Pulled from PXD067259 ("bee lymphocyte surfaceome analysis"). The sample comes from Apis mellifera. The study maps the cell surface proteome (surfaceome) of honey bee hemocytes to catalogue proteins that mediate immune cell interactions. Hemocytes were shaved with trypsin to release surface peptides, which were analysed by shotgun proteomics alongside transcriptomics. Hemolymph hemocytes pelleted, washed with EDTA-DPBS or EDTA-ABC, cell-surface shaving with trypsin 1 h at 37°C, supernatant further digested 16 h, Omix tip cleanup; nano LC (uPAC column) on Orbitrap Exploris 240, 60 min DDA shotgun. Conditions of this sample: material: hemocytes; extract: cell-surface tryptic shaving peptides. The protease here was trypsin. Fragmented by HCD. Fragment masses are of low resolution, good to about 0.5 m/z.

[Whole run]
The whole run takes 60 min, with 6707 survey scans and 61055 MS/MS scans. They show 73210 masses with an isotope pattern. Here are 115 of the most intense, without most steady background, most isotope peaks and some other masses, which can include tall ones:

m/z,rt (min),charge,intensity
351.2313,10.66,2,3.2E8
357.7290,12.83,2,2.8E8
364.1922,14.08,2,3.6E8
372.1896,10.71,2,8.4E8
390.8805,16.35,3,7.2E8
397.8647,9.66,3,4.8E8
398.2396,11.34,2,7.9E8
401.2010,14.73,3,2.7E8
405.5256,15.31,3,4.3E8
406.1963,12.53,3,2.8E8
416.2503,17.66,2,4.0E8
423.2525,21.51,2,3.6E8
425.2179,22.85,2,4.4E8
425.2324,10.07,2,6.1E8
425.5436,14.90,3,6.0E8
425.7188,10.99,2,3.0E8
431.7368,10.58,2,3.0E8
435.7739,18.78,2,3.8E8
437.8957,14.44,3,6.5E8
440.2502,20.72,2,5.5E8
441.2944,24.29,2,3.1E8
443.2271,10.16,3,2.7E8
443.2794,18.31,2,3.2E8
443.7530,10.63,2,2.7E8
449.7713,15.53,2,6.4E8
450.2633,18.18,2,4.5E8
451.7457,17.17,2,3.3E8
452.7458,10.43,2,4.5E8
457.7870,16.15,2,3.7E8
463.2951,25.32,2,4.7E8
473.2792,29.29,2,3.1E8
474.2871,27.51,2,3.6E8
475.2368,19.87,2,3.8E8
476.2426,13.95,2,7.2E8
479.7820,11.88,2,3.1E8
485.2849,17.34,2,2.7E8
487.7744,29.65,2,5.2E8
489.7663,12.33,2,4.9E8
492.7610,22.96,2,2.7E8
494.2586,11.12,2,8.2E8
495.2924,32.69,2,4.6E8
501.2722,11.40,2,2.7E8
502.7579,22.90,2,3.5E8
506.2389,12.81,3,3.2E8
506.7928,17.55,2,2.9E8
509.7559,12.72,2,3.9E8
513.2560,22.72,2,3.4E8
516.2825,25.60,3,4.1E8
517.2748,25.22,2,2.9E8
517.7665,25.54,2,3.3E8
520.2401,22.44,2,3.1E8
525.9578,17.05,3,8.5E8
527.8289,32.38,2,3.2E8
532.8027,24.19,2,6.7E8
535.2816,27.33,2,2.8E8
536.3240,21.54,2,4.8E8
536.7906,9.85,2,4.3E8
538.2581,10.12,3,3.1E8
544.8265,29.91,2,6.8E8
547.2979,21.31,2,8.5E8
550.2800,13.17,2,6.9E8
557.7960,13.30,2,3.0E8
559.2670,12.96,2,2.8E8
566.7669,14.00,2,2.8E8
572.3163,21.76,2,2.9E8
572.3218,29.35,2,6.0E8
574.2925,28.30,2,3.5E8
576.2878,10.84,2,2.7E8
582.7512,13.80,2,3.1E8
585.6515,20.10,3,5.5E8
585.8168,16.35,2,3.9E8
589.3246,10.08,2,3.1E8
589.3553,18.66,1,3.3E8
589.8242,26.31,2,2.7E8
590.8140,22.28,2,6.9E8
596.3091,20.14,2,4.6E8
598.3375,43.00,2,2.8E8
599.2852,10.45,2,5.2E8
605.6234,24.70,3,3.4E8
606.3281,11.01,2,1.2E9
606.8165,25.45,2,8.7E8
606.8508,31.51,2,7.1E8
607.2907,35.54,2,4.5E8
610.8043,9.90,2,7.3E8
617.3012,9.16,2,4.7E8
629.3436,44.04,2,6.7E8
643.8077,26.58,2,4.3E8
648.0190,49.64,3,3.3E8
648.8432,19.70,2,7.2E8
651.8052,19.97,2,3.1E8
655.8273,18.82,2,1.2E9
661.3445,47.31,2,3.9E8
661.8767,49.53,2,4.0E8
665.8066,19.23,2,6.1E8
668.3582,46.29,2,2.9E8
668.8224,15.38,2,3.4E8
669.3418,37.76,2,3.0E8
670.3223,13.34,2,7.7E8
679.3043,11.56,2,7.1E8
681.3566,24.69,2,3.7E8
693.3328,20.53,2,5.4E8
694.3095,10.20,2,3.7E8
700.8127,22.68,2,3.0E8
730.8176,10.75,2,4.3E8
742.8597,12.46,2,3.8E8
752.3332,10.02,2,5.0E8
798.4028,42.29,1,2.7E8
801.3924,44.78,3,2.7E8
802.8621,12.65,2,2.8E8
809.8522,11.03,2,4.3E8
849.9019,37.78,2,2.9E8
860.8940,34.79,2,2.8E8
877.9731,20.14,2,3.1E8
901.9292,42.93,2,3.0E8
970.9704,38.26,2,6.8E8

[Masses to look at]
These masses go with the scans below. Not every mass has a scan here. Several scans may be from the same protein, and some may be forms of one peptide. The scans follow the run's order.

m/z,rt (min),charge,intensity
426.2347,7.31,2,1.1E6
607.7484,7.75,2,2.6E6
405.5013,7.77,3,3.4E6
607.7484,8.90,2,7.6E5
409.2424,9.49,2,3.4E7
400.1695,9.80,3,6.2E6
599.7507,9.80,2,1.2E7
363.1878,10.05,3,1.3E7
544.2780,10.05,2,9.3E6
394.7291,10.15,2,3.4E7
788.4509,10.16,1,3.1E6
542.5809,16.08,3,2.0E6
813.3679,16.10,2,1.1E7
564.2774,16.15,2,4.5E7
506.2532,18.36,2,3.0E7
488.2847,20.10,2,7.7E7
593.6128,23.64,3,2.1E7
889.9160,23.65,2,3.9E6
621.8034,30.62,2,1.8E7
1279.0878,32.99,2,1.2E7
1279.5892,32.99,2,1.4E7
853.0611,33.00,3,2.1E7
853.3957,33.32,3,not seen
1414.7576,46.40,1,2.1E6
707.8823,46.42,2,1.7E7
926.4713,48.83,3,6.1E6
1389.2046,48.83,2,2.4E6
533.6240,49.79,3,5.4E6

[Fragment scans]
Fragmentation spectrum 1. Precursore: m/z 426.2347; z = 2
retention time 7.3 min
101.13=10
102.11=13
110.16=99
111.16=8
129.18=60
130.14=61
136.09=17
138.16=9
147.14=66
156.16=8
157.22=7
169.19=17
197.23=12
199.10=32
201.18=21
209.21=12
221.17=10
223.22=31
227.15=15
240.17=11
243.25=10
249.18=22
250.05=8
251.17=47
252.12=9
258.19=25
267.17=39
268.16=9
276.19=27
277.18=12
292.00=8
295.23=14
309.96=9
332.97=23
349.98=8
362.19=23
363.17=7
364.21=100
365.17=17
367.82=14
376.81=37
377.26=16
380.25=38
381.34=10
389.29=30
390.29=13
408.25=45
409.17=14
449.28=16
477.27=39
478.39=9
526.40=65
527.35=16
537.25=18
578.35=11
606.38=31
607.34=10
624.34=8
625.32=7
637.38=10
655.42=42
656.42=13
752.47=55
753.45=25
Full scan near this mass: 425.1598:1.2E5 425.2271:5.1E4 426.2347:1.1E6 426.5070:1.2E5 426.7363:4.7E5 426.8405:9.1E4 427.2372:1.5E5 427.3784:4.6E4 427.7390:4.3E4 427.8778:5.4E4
What each peak is: 147.14 y1 +K | 276.19 y2 +E | 389.29 y3 +I | 526.40 y4 +H | 655.42 y5 +E | 752.47 y6 +P | 376.81 y6++ | 197.23 b2 +VP | 129.18 y1-H2O | 258.19 y2-H2O | 637.38 y5-H2O | 169.19 a2 | 110.16 immonium H | 527.35 y4 isotope | 656.42 y5 isotope | 753.45 y6 isotope
Assignment: VPEHIEK 0.99
Source protein: Apolipophorins (LOC408961, A0A7M7SQ18)

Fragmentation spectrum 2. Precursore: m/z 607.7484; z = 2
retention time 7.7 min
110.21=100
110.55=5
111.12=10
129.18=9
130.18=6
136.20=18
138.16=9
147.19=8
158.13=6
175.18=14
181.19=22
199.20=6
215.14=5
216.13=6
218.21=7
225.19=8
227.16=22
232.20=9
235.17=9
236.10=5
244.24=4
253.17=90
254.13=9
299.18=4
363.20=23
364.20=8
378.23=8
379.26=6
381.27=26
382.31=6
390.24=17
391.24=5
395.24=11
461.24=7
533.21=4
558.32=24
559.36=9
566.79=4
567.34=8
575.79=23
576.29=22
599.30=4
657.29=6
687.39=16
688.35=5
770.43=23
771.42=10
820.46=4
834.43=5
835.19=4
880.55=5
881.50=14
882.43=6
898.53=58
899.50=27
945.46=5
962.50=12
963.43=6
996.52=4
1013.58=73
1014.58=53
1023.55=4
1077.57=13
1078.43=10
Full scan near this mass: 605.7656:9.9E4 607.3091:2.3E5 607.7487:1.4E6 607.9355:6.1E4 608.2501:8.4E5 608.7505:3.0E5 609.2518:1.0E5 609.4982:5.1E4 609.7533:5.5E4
What each peak is: 175.18 y1 +R | 232.20 y2 +G | 395.24 y3 +Y | 558.32 y4 +Y | 687.39 y5 +E | 834.43 y6 +M(ox) | 962.50 y7 +Q | 1077.57 y8 +D | 253.17 b2 +HD | 381.27 b3 +Q | 657.29 b5 +M(ox)E | 820.46 b6 +Y | 158.13 y1-NH3 | 215.14 y2-NH3 | 378.23 y3-NH3 | 945.46 y7-NH3 | 235.17 b2-H2O | 363.20 b3-H2O | 1023.55 b8-NH3 | 225.19 a2 | 136.20 immonium Y | 382.31 b3 isotope | 559.36 y4 isotope | 688.35 y5 isotope | 963.43 y7 isotope | 1078.43 y8 isotope
Assignment: HDQM(ox)EYYGR 0.99
Source protein: Apolipophorins (LOC408961, A0A7M7SQ18)

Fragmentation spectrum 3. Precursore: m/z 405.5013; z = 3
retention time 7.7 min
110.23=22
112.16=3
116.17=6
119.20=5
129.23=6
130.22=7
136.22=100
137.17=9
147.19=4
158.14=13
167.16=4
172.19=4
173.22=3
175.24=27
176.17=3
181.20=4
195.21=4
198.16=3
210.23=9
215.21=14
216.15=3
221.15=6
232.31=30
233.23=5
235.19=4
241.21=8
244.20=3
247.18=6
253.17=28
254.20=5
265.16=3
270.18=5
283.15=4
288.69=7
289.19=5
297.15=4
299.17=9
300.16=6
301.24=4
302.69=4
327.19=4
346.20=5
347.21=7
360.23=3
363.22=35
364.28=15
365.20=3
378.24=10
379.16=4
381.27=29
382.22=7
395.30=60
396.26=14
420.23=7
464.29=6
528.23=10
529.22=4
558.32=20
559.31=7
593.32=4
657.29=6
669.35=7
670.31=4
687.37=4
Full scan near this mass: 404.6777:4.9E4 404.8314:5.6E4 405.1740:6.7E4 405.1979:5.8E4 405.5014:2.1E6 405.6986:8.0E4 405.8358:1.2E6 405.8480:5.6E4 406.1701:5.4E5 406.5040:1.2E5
The same neutral mass as scan 2, at another charge and at about the same time. Shared peaks include scan 2's b2, b3, b5, y1, y2, y3, y4 and y5.
What each peak is: 175.24 y1 +R | 232.31 y2 +G | 395.30 y3 +Y | 558.32 y4 +Y | 687.37 y5 +E | 253.17 b2 +HD | 381.27 b3 +Q | 528.23 b4 +M(ox) | 657.29 b5 +E | 158.14 y1-NH3 | 215.21 y2-NH3 | 378.24 y3-NH3 | 235.19 b2-H2O | 363.22 b3-H2O | 110.23 immonium H | 136.22 immonium Y | 379.16 y3-NH3 isotope | 382.22 b3 isotope | 396.26 y3 isotope | 529.22 b4 isotope | 559.31 y4 isotope
Assignment: HDQM(ox)EYYGR 0.99
Source protein: Apolipophorins (LOC408961, A0A7M7SQ18)

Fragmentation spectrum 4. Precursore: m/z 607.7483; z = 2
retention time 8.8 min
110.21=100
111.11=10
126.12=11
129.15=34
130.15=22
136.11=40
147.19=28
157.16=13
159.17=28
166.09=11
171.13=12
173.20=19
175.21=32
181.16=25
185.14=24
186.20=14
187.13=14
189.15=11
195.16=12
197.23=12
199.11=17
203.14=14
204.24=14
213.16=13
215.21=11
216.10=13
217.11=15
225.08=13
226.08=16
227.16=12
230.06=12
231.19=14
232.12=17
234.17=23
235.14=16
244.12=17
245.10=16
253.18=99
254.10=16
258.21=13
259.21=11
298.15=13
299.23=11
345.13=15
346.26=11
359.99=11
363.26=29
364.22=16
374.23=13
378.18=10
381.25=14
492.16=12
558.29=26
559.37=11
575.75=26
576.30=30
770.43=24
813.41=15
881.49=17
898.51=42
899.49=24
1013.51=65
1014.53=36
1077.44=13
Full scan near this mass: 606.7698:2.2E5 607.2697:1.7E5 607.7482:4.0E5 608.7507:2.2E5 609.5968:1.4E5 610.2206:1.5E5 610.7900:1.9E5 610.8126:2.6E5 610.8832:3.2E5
Same neutral mass as scan 3, at another charge. Recurring here: scan 3's b2, b3, y1, y2 and y4.
What each peak is: 175.21 y1 +R | 232.12 y2 +G | 558.29 y4 +YY | 1077.44 y8 | 253.18 b2 +HD | 381.25 b3 +Q | 157.16 y1-H2O | 215.21 y2-NH3 | 378.18 y3-NH3 | 363.26 b3-H2O | 225.08 a2 | 136.11 immonium Y | 559.37 y4 isotope
Assignment: HDQM(ox)EYYGR 0.99
Source protein: Apolipophorins (LOC408961, A0A7M7SQ18)

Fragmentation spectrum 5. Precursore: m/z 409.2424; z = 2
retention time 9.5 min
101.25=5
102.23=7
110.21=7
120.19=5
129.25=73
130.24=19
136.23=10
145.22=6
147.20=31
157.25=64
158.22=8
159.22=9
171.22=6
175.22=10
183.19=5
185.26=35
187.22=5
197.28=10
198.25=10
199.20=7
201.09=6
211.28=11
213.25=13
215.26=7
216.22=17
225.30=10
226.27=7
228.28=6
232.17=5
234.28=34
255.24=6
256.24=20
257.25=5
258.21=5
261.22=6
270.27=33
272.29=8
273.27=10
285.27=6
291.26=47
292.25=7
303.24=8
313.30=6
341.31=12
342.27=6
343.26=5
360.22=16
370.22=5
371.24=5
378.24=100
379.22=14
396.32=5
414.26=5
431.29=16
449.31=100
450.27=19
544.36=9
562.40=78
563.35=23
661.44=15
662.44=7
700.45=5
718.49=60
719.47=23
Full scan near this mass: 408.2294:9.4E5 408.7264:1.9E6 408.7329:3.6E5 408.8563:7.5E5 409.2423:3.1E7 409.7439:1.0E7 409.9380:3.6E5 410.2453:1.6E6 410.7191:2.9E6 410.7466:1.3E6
What each peak is: 147.20 y1 +K | 234.28 y2 +S | 291.26 y3 +G | 378.24 y4 +S | 449.31 y5 +A | 225.30 y5++ | 562.40 y6 +L | 661.44 y7 +V | 718.49 y8 +G | 157.25 b2 +VG | 256.24 b3 +V | 273.27 y3-H2O | 431.29 y5-H2O | 544.36 y6-H2O | 700.45 y8-H2O | 228.28 a3 | 341.31 a4 | 129.25 a2 or y1-H2O | 216.22 y2-H2O or y5-H2O++ | 379.22 y4 isotope | 450.27 y5 isotope | 563.35 y6 isotope | 662.44 y7 isotope | 719.47 y8 isotope
Assignment: VGVLASGSK 0.99
Source protein: Apolipophorins (LOC408961, A0A7M7SQ18)

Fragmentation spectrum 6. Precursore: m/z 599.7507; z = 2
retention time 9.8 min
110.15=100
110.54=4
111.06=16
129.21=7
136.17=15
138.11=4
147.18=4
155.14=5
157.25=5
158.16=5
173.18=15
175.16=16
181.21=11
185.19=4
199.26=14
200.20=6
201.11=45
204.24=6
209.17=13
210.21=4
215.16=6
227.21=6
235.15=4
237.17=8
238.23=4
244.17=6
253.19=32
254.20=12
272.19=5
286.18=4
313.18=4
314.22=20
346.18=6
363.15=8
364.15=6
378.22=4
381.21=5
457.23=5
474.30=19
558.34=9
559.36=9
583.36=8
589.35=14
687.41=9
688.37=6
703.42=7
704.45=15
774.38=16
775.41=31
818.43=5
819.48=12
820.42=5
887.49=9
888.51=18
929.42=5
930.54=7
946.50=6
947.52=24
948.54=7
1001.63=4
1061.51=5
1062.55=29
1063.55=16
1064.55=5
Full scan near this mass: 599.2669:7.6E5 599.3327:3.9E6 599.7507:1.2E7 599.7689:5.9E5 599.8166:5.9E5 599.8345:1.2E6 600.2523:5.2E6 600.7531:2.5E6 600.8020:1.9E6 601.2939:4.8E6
Relative to scan 4, this peptide measures about 16.00 Da lighter. Recurring here: scan 4's b2, b3, y1 and y4. Moved by the same mass: scan 4's y8 to 1061.51.
What each peak is: 175.16 y1 +R | 558.34 y4 +YYG | 687.41 y5 +E | 818.43 y6 +M | 946.50 y7 +Q | 1061.51 y8 +D | 253.19 b2 +HD | 381.21 b3 +Q | 157.25 y1-H2O | 158.16 y1-NH3 | 215.16 y2-NH3 | 378.22 y3-NH3 | 929.42 y7-NH3 | 235.15 b2-H2O | 363.15 b3-H2O | 136.17 immonium Y
Assignment: HDQMEYYGR 0.99
Source protein: Apolipophorins (LOC408961, A0A7M7SQ18)

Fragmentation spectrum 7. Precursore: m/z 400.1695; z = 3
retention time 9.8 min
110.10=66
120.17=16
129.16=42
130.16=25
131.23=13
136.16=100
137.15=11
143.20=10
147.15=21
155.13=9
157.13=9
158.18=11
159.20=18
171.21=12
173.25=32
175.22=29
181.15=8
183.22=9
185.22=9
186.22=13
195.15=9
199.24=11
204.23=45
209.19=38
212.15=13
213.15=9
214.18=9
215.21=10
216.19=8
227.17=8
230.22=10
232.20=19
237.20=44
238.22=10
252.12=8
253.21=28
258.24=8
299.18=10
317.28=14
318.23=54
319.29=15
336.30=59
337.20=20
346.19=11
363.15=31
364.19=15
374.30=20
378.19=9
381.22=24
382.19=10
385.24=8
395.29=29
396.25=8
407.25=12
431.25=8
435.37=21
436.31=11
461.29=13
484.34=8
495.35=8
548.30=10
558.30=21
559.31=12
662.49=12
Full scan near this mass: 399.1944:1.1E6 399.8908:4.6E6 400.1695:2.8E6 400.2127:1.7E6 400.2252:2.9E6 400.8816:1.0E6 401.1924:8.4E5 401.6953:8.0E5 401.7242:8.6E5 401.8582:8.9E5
The same neutral mass as scan 6, at another charge and at about the same time. Shared peaks include that scan's b2, b3, y1 and y4.
What each peak is: 175.22 y1 +R | 232.20 y2 +G | 395.29 y3 +Y | 558.30 y4 +Y | 253.21 b2 +HD | 381.22 b3 +Q | 484.34 b7++ | 157.13 y1-H2O | 158.18 y1-NH3 | 214.18 y2-H2O | 215.21 y2-NH3 | 495.35 b4-NH3 | 110.10 immonium H | 136.16 immonium Y | 396.25 y3 isotope
Assignment: HDQMEYYGR 0.99
Source protein: Apolipophorins (LOC408961, A0A7M7SQ18)

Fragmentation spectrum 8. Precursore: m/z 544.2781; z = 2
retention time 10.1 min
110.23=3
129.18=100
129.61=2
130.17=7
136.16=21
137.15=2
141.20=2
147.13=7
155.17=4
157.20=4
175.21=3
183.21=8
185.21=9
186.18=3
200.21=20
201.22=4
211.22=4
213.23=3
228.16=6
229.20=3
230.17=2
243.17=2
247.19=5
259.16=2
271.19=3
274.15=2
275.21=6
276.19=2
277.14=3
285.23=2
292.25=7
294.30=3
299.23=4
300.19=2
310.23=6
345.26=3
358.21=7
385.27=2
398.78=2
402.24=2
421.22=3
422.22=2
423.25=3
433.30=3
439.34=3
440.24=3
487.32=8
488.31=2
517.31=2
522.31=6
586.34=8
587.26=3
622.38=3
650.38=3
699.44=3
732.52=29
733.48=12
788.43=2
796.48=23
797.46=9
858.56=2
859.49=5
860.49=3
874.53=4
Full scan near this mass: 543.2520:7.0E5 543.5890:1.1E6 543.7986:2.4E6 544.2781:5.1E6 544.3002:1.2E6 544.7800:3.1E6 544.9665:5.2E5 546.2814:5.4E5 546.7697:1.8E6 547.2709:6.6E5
What each peak is: 147.13 y1 +K | 310.23 y2 +Y | 439.34 y3 +E | 586.34 y4 +M(ox) | 699.44 y5 +I | 796.48 y6 +P | 129.18 y1-H2O | 274.15 b2-H2O | 275.21 b2-NH3 | 587.26 y4 isotope | 797.46 y6 isotope
Assignment: YKPIM(ox)EYK 0.99
Source protein: Apolipophorins (LOC408961, A0A7M7SQ18)

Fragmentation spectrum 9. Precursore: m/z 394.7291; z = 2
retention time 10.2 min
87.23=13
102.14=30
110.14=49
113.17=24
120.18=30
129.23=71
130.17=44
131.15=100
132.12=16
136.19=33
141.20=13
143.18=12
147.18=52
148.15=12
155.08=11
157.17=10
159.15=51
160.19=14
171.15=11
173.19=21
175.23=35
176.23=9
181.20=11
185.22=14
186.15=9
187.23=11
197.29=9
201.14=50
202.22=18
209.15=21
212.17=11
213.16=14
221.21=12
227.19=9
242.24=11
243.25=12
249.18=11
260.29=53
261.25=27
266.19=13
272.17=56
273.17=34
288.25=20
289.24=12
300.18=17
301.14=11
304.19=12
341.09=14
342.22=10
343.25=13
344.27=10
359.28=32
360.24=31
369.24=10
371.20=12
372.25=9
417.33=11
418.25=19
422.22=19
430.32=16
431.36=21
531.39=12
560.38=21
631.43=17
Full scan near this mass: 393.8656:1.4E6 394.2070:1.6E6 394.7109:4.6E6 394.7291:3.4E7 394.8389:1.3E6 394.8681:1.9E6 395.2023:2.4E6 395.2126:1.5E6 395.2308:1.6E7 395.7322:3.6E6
What each peak is: 147.18 y1 +K | 260.29 y2 +L | 359.28 y3 +V | 159.15 b2 +AS | 129.23 y1-H2O | 242.24 y2-H2O | 243.25 y2-NH3 | 141.20 b2-H2O | 212.17 b3-H2O | 131.15 a2 | 430.32 y4 or b5
Assignment: ASAEAVLK 0.99
Source protein: Apolipophorins (LOC408961, A0A7M7SQ18)

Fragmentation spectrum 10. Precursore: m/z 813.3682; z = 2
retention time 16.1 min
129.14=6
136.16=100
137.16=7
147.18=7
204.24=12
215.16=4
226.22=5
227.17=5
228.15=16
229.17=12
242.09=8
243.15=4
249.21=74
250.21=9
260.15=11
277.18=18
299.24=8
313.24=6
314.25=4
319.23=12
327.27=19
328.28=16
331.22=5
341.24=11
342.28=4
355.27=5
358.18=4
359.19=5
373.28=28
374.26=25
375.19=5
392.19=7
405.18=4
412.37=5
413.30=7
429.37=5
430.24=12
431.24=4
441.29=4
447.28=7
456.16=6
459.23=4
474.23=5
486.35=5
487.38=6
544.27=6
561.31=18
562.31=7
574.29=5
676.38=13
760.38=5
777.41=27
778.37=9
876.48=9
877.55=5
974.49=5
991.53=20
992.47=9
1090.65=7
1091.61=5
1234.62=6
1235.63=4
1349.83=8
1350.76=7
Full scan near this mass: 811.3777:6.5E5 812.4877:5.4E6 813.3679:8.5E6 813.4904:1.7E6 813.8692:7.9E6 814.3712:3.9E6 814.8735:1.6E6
What each peak is: 147.18 y1 +K | 204.24 y2 +G | 319.23 y3 +D | 447.28 y4 +Q | 561.31 y5 +N | 676.38 y6 +D | 777.41 y7 +T | 876.48 y8 +V | 991.53 y9 +D | 1090.65 y10 +V | 1234.62 y12 +GS | 1349.83 y13 +D | 277.18 b2 +YL | 392.19 b3 +D | 129.14 y1-H2O | 429.37 y4-H2O | 430.24 y4-NH3 | 544.27 y5-NH3 | 760.38 y7-NH3 | 974.49 y9-NH3 | 260.15 b2-NH3 | 249.21 a2 | 562.31 y5 isotope | 778.37 y7 isotope | 877.55 y8 isotope | 992.47 y9 isotope | 1091.61 y10 isotope | 1235.63 y12 isotope | 1350.76 y13 isotope
Assignment: YLDGSVDVTDNQDGK 0.99
Source protein: Apolipophorins (LOC408961, A0A7M7SQ18)

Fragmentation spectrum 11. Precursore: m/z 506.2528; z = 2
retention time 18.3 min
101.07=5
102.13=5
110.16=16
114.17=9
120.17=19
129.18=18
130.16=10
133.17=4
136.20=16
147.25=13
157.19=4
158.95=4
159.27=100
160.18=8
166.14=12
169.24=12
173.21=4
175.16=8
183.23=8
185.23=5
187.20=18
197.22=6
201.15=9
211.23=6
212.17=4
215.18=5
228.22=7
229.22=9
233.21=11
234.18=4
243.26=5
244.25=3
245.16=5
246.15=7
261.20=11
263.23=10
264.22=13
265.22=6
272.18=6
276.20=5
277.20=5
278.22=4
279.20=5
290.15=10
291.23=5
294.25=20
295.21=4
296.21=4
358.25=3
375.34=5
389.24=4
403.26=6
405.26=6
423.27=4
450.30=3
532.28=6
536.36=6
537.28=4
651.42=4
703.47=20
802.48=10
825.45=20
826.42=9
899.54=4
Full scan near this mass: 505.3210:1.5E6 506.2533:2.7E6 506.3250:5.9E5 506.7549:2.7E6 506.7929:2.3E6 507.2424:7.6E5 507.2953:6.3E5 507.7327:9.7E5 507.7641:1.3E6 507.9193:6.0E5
What each peak is: 147.25 y1 +K | 294.25 y2 +F | 423.27 y3 +E | 536.36 y4 +L | 651.42 y5 +D | 825.45 y7 +SS | 187.20 b2 +SV | 129.18 y1-H2O | 276.20 y2-H2O | 405.26 y3-H2O | 169.24 b2-H2O | 159.27 a2 | 246.15 a3 | 120.17 immonium F | 826.42 y7 isotope
Assignment: SVSSDLEFK 0.99
Source protein: Apolipophorins (LOC408961, A0A7M7SQ18)

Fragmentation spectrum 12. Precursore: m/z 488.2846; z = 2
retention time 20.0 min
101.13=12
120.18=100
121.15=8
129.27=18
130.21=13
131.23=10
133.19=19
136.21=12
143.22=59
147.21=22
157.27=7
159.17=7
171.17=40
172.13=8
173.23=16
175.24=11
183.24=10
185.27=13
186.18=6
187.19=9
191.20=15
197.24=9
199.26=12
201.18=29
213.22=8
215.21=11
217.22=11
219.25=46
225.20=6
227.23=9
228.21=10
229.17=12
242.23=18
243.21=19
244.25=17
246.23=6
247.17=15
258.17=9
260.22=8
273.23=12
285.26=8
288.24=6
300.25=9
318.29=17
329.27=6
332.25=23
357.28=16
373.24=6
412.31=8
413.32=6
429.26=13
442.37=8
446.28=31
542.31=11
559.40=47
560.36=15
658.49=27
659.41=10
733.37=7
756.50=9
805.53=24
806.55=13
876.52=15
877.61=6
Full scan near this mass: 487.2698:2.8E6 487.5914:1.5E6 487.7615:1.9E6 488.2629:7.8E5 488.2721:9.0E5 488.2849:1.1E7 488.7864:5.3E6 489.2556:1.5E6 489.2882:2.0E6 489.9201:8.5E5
What each peak is: 147.21 y1 +K | 332.25 y3 +GQ | 446.28 y4 +N | 559.40 y5 +L | 658.49 y6 +V | 805.53 y7 +F | 876.52 y8 +A | 171.17 b2 +VA | 318.29 b3 +F | 258.17 y2-NH3 | 429.26 y4-NH3 | 300.25 b3-H2O | 143.22 a2 | 120.18 immonium F | 560.36 y5 isotope | 659.41 y6 isotope | 806.55 y7 isotope | 877.61 y8 isotope
Assignment: VAFVLNGQK 0.99
Source protein: Apolipophorins (LOC408961, A0A7M7SQ18)

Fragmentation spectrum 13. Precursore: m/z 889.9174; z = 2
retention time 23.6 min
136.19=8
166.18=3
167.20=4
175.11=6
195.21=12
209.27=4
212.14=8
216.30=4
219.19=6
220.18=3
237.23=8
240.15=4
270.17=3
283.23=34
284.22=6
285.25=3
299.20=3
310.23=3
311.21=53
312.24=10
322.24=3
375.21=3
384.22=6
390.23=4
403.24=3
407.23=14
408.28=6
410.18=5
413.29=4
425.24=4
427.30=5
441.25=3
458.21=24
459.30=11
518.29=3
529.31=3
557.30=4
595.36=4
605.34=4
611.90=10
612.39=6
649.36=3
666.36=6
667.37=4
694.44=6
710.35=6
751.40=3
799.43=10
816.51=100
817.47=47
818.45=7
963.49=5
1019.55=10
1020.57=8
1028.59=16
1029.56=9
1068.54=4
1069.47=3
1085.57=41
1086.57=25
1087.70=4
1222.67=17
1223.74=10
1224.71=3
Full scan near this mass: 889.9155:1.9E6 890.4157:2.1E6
What each peak is: 175.11 y1 +R | 390.23 y3 +TN | 518.29 y4 +Q | 605.34 y5 +S | 816.51 y7 +PN | 1028.59 y9 +PD | 1085.57 y10 +G | 1222.67 y11 +H | 611.90 y11++ | 311.21 b2 +FY | 458.21 b3 +F | 557.30 b4 +V | 694.44 b5 +H | 751.40 b6 +G | 963.49 b8 +PD | 799.43 y7-NH3 | 1068.54 y10-NH3 | 283.23 a2 | 529.31 a4 | 666.36 a5 | 136.19 immonium Y | 817.47 y7 isotope | 1029.56 y9 isotope | 1069.47 y10-NH3 isotope | 1086.57 y10 isotope | 1223.74 y11 isotope
Assignment: FYFVHGPDPNSQTNR 0.99
Source protein: Apolipophorins (LOC408961, A0A7M7SQ18)

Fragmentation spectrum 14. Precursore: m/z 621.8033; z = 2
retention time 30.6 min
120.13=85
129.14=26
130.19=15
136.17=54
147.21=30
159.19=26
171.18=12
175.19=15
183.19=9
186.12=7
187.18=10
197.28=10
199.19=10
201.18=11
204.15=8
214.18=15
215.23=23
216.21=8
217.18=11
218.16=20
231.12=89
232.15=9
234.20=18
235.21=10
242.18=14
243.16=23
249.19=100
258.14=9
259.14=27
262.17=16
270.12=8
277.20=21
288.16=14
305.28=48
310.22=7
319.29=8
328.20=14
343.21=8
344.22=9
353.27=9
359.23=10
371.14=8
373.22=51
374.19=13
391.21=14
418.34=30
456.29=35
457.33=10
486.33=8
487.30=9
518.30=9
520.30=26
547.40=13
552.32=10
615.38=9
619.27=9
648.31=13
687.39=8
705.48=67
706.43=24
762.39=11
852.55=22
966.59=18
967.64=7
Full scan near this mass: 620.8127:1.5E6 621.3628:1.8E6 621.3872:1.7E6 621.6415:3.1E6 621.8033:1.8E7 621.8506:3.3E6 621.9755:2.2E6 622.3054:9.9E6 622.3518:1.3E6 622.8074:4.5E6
What each peak is: 147.21 y1 +K | 218.16 y2 +A | 305.28 y3 +S | 418.34 y4 +L | 547.40 y5 +E | 648.31 y6 +T | 705.48 y7 +G | 353.27 y7++ | 852.55 y8 +F | 966.59 y9 +N | 277.20 b2 +EF | 391.21 b3 +N | 129.14 y1-H2O | 201.18 y2-NH3 | 259.14 b2-H2O | 373.22 b3-H2O | 520.30 b4-H2O | 249.19 a2 | 120.13 immonium F | 706.43 y7 isotope | 967.64 y9 isotope
Assignment: EFNFGTELSAK 0.99
Source protein: Apolipophorins (LOC408961, A0A7M7SQ18)

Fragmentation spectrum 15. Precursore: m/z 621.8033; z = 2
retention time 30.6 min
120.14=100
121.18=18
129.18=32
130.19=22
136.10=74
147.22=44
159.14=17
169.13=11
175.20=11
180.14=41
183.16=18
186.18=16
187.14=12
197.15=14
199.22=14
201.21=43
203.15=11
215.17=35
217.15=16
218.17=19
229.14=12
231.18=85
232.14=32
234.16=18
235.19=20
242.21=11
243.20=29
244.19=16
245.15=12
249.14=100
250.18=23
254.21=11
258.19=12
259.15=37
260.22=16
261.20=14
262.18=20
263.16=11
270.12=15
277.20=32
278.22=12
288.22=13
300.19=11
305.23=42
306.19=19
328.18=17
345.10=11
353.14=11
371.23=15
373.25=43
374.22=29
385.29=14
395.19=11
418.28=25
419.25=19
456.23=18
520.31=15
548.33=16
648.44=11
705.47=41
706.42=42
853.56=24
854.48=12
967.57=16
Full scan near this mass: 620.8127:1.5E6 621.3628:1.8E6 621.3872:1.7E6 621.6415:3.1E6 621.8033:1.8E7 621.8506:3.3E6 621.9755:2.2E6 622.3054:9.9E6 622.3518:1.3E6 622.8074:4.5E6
Same precursor as scan 14 and at about the same time. Shared peaks include scan 14's b2, y1, y2, y3, y4, y6 and y7.
What each peak is: 147.22 y1 +K | 218.17 y2 +A | 305.23 y3 +S | 418.28 y4 +L | 648.44 y6 +TE | 705.47 y7 +G | 277.20 b2 +EF | 129.18 y1-H2O | 201.21 y2-NH3 | 288.22 y3-NH3 | 259.15 b2-H2O | 373.25 b3-H2O | 520.31 b4-H2O | 249.14 a2 | 120.14 immonium F
Assignment: EFNFGTELSAK 0.99
Source protein: Apolipophorins (LOC408961, A0A7M7SQ18)

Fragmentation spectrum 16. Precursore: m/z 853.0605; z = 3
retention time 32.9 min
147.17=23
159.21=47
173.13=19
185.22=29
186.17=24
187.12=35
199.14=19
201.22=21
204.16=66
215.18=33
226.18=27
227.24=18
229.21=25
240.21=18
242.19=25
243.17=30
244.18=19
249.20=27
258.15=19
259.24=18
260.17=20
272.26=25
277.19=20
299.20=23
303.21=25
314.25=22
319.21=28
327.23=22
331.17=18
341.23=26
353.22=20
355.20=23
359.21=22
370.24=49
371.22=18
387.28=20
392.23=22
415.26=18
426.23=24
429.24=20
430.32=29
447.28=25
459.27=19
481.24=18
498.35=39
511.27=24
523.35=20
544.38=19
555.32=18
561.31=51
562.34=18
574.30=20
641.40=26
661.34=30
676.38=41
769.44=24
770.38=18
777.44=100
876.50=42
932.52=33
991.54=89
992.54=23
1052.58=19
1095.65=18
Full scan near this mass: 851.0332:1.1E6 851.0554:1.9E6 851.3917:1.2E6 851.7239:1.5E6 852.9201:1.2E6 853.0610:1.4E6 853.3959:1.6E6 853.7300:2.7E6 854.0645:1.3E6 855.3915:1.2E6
Against scan 10, this peptide measures about 931.44 Da heavier. Recurring here: scan 10's y2, y3, y4, y5, y6, y7, y8 and y9.
What each peak is: 147.17 y1 +K | 204.16 y2 +G | 319.21 y3 +D | 447.28 y4 +Q | 561.31 y5 +N | 676.38 y6 +D | 777.44 y7 +T | 876.50 y8 +V | 991.54 y9 +D | 159.21 b2 +TG | 272.26 b3 +L | 641.40 b7 | 769.44 b8 +Q | 932.52 b9 +Y | 1095.65 b10 +Y | 187.12 y2-NH3 | 429.24 y4-H2O | 562.34 y5 isotope | 992.54 y9 isotope
Assignment: TGLPSGQQYYLDGSVDVTDNQDGK 0.98
Source protein: Apolipophorins (LOC408961, A0A7M7SQ18)

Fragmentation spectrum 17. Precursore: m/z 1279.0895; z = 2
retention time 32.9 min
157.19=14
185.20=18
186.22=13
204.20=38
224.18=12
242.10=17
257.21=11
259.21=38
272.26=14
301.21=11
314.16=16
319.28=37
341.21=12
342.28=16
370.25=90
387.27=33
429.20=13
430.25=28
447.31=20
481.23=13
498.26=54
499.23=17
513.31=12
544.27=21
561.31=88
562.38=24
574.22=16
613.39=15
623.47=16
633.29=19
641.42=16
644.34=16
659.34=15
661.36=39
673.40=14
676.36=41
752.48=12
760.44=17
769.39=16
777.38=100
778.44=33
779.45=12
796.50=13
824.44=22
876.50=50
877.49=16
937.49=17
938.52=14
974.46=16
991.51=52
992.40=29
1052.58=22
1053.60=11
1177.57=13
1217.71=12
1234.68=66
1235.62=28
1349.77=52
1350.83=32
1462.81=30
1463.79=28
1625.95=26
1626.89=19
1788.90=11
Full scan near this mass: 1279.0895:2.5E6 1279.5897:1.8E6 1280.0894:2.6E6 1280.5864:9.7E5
Same neutral mass as scan 16, in a different charge state and at about the same time. Shared peaks include scan 16's y2, y3, y4, y5, y6, y7, y8 and y9.
What each peak is: 204.20 y2 +GK | 319.28 y3 +D | 447.31 y4 +Q | 561.31 y5 +N | 676.36 y6 +D | 777.38 y7 +T | 876.50 y8 +V | 991.51 y9 +D | 1177.57 y11 +SV | 1234.68 y12 +G | 1349.77 y13 +D | 1462.81 y14 +L | 1625.95 y15 +Y | 1788.90 y16 +Y | 272.26 b3 +TGL | 513.31 b6 +PSG | 641.42 b7 +Q | 769.39 b8 +Q | 301.21 y3-H2O | 429.20 y4-H2O | 430.25 y4-NH3 | 544.27 y5-NH3 | 659.34 y6-NH3 | 760.44 y7-NH3 | 974.46 y9-NH3 | 623.47 b7-H2O | 752.48 b8-NH3 | 341.21 a4 | 613.39 a7 | 562.38 y5 isotope | 778.44 y7 isotope | 877.49 y8 isotope | 992.40 y9 isotope | 1235.62 y12 isotope | 1350.83 y13 isotope | 1463.79 y14 isotope | 1626.89 y15 isotope
Assignment: TGLPSGQQYYLDGSVDVTDNQDGK 0.99
Source protein: Apolipophorins (LOC408961, A0A7M7SQ18)

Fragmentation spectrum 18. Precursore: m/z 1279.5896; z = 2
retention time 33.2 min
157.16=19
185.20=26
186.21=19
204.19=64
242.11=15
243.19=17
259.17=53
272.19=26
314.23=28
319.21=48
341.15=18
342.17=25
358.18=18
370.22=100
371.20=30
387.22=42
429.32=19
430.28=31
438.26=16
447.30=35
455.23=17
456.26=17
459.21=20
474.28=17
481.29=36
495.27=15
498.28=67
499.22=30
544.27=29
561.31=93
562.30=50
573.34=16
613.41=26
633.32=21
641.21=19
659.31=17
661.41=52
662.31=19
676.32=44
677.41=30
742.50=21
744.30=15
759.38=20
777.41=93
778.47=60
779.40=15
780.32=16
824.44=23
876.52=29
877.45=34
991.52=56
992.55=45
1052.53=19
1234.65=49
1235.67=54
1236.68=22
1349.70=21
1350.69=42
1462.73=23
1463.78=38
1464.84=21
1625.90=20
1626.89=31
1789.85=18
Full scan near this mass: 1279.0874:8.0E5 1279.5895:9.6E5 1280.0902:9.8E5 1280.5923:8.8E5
What each peak is: 204.19 y2 +GK | 319.21 y3 +D | 447.30 y4 +Q | 561.31 y5 +N | 676.32 y6 +D | 777.41 y7 +T | 876.52 y8 +V | 991.52 y9 +D | 1234.65 y12 +GSV | 1349.70 y13 +D | 1462.73 y14 +L | 1625.90 y15 +Y | 272.19 b3 +TGL | 456.26 b5 +PS | 429.32 y4-H2O | 430.28 y4-NH3 | 544.27 y5-NH3 | 659.31 y6-NH3 | 759.38 y7-H2O | 438.26 b5-H2O | 495.27 b6-H2O | 613.41 a7 | 778.47 y7 isotope | 992.55 y9 isotope
Assignment: TGLPSGQQYYLDGSVDVTDNQDGK isolated at M+1 0.99
Source protein: Apolipophorins (LOC408961, A0A7M7SQ18)

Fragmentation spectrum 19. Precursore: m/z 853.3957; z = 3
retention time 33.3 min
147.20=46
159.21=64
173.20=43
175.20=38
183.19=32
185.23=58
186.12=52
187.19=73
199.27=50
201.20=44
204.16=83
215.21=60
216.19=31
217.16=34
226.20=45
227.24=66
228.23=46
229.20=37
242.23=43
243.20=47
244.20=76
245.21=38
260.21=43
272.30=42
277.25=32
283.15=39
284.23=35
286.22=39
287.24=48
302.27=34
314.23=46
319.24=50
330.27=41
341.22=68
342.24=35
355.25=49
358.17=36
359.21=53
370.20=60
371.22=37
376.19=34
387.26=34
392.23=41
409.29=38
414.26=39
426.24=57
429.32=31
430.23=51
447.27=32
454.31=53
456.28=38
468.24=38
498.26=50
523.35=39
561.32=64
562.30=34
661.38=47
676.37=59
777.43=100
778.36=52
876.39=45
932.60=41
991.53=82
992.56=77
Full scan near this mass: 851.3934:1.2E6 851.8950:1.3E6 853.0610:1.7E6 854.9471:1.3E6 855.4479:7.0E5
What each peak is: 147.20 y1 +K | 204.16 y2 +G | 319.24 y3 +D | 447.27 y4 +Q | 561.32 y5 +N | 676.37 y6 +D | 777.43 y7 +T | 876.39 y8 +V | 991.53 y9 +D | 159.21 b2 +TG | 272.30 b3 +L | 456.28 b5 +PS | 244.20 a3 | 932.60 b9 or b18-H2O++ | 778.36 y7 isotope
Assignment: TGLPSGQQYYLDGSVDVTDNQDGK isolated at M+1 0.99
Source protein: Apolipophorins (LOC408961, A0A7M7SQ18)

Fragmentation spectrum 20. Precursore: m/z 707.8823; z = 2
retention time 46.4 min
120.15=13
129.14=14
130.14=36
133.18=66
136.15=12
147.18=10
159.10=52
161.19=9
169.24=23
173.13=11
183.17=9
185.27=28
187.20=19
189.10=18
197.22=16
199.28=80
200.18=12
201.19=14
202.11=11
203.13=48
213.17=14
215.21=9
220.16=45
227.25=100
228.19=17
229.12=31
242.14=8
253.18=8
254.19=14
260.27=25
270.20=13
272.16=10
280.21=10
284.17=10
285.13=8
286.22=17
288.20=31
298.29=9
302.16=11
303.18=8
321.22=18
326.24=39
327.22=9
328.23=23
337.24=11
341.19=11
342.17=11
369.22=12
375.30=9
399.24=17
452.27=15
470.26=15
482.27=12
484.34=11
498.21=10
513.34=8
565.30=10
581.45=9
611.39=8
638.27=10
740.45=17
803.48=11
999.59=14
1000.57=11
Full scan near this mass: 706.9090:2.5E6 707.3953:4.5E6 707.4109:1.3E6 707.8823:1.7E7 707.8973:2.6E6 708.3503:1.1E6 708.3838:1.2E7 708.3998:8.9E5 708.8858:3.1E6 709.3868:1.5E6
What each peak is: 133.18 y1 +N | 220.16 y2 +S | 321.22 y3 +T | 227.25 b2 +LI | 326.24 b3 +V | 611.39 b6 +IDG | 203.13 y2-NH3 | 199.28 a2 | 298.29 a3 | 159.10 immonium W
Assignment: LIVIDGPVTWTSN 0.99
Source protein: Apolipophorins (LOC408961, A0A7M7SQ18)

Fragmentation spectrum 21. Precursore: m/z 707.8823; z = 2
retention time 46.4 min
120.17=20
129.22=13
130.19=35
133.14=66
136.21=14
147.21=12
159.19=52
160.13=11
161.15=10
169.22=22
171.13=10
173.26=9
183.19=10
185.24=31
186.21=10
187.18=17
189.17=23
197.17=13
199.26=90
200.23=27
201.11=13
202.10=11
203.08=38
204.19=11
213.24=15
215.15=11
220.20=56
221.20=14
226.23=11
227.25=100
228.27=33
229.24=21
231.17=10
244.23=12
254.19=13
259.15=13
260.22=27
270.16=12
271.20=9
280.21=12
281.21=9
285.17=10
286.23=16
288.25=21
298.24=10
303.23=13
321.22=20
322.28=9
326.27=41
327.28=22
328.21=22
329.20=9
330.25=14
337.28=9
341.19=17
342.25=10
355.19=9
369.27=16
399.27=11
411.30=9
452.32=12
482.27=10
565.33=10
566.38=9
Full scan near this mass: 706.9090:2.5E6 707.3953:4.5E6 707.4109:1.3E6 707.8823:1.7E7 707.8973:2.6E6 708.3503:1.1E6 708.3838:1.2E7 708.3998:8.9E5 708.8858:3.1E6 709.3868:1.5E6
The same precursor as scan 20 and at about the same time. Shared peaks include that scan's b2, b3, y1, y2 and y3.
What each peak is: 133.14 y1 +N | 220.20 y2 +S | 321.22 y3 +T | 227.25 b2 +LI | 326.27 b3 +V | 303.23 y3-H2O | 199.26 a2 | 298.24 a3 | 159.19 immonium W
Assignment: LIVIDGPVTWTSN 0.55
Source protein: Apolipophorins (LOC408961, A0A7M7SQ18), if the peptide is right

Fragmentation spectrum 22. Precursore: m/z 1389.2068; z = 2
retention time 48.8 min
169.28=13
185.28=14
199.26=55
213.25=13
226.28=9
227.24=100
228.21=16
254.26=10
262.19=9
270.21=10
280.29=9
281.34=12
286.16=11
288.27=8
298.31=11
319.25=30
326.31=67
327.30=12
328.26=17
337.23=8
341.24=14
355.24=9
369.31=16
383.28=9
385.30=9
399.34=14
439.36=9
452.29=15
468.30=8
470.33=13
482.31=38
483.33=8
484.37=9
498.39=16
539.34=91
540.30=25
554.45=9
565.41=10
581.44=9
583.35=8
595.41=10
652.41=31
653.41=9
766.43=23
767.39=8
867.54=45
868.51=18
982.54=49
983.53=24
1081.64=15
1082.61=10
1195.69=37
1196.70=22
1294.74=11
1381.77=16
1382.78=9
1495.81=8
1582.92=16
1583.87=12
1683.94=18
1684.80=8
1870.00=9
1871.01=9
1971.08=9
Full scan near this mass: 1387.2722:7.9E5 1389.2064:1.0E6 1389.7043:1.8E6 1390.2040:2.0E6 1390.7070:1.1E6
Compared with scan 20, the neutral mass is about 1362.65 Da heavier. The peaks in common include scan 20's b2 and b3. Shifted by that mass: scan 20's y1 to 1495.81 (y14 here), y3 to 1683.94 (y16 here).
What each peak is: 262.19 y2 +DK | 319.25 y3 +G | 482.31 y4 +Y | 539.34 y5 +G | 652.41 y6 +I | 766.43 y7 +N | 867.54 y8 +T | 982.54 y9 +D | 1081.64 y10 +V | 1195.69 y11 +N | 1294.74 y12 +V | 1381.77 y13 +S | 1495.81 y14 +N | 1683.94 y16 +TS | 1870.00 y17 +W | 1971.08 y18 +T | 227.24 b2 +LI | 326.31 b3 +V | 439.36 b4 +I | 554.45 b5 +D | 1582.92 b15 | 199.26 a2 | 298.31 a3 | 483.33 y4 isotope | 540.30 y5 isotope | 653.41 y6 isotope | 767.39 y7 isotope | 868.51 y8 isotope | 983.53 y9 isotope | 1082.61 y10 isotope | 1196.70 y11 isotope | 1382.78 y13 isotope | 1583.87 b15 isotope | 1684.80 y16 isotope | 1871.01 y17 isotope
Assignment: LIVIDGPVTWTSNSVNVDTNIGYGDK 0.99
Source protein: Apolipophorins (LOC408961, A0A7M7SQ18)

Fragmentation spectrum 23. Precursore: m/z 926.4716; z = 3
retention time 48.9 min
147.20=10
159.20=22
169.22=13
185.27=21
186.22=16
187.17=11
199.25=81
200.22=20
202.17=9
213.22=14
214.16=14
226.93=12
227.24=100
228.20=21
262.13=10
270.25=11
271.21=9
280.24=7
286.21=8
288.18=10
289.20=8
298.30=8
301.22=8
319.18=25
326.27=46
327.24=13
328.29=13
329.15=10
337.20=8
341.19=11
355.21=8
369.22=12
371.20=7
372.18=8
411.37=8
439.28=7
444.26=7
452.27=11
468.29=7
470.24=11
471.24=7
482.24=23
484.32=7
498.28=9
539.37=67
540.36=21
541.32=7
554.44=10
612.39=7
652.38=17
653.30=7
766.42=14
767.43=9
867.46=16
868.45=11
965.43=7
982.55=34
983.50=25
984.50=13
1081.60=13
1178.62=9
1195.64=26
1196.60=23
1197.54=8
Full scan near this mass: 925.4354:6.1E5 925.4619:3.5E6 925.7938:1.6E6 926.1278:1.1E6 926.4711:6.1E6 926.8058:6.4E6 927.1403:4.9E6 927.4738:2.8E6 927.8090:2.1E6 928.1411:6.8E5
The same neutral mass as scan 22, at another charge and at about the same time. The peaks in common include scan 22's y4, y5, y6, y7, y8, y9, y10 and y11.
What each peak is: 147.20 y1 +K | 262.13 y2 +D | 319.18 y3 +G | 482.24 y4 +Y | 539.37 y5 +G | 270.25 y5++ | 652.38 y6 +I | 766.42 y7 +N | 867.46 y8 +T | 982.55 y9 +D | 1081.60 y10 +V | 1195.64 y11 +N | 227.24 b2 +LI | 326.27 b3 +V | 439.28 b4 +I | 554.44 b5 +D | 301.22 y3-H2O | 965.43 y9-NH3 | 1178.62 y11-NH3 | 199.25 a2 | 298.30 a3 | 411.37 a4 | 159.20 immonium W | 540.36 y5 isotope | 653.30 y6 isotope | 767.43 y7 isotope | 868.45 y8 isotope | 983.50 y9 isotope | 1196.60 y11 isotope
Assignment: LIVIDGPVTWTSNSVNVDTNIGYGDK 0.99
Source protein: Apolipophorins (LOC408961, A0A7M7SQ18)

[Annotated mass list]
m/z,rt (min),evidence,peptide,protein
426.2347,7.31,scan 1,VPEHIEK,Apolipophorins (A0A7M7SQ18)
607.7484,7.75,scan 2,HDQM(ox)EYYGR,Apolipophorins (A0A7M7SQ18)
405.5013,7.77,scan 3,HDQM(ox)EYYGR,Apolipophorins (A0A7M7SQ18)
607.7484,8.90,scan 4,HDQM(ox)EYYGR,Apolipophorins (A0A7M7SQ18)
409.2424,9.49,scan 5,VGVLASGSK,Apolipophorins (A0A7M7SQ18)
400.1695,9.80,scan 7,HDQMEYYGR,Apolipophorins (A0A7M7SQ18)
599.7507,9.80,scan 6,HDQMEYYGR,Apolipophorins (A0A7M7SQ18)
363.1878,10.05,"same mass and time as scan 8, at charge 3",YKPIM(ox)EYK,Apolipophorins (A0A7M7SQ18)
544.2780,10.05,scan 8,YKPIM(ox)EYK,Apolipophorins (A0A7M7SQ18)
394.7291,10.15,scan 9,ASAEAVLK,Apolipophorins (A0A7M7SQ18)
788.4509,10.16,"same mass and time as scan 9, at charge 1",ASAEAVLK,Apolipophorins (A0A7M7SQ18)
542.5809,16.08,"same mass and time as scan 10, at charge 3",YLDGSVDVTDNQDGK,Apolipophorins (A0A7M7SQ18)
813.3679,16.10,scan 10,YLDGSVDVTDNQDGK,Apolipophorins (A0A7M7SQ18)
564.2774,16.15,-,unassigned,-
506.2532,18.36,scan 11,SVSSDLEFK,Apolipophorins (A0A7M7SQ18)
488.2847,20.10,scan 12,VAFVLNGQK,Apolipophorins (A0A7M7SQ18)
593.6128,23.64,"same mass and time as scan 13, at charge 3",FYFVHGPDPNSQTNR,Apolipophorins (A0A7M7SQ18)
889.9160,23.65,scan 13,FYFVHGPDPNSQTNR,Apolipophorins (A0A7M7SQ18)
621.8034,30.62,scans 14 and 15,EFNFGTELSAK,Apolipophorins (A0A7M7SQ18)
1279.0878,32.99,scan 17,TGLPSGQQYYLDGSVDVTDNQDGK,Apolipophorins (A0A7M7SQ18)
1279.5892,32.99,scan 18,TGLPSGQQYYLDGSVDVTDNQDGK isolated at M+1,Apolipophorins (A0A7M7SQ18)
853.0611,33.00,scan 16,TGLPSGQQYYLDGSVDVTDNQDGK,Apolipophorins (A0A7M7SQ18)
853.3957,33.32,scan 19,TGLPSGQQYYLDGSVDVTDNQDGK isolated at M+1,Apolipophorins (A0A7M7SQ18)
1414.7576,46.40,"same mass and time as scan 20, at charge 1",LIVIDGPVTWTSN,Apolipophorins (A0A7M7SQ18)
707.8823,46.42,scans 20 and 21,LIVIDGPVTWTSN,Apolipophorins (A0A7M7SQ18)
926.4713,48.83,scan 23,LIVIDGPVTWTSNSVNVDTNIGYGDK,Apolipophorins (A0A7M7SQ18)
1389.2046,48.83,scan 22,LIVIDGPVTWTSNSVNVDTNIGYGDK,Apolipophorins (A0A7M7SQ18)
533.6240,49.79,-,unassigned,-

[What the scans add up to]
- Scans 1, 2, 3, 4, 5, 6, 7, 8, 9, 10, 11, 12, 13, 14, 15, 16, 17, 18, 19, 20, 22 and 23: 13 peptides of Apolipophorins (LOC408961, A0A7M7SQ18). These scans cover residues 1049-1056, 1070-1102, 1108-1131, 1138-1172, 1220-1234, 1277-1285 and 1288-1298 of its 3382 residues. Scan 21 may belong here too.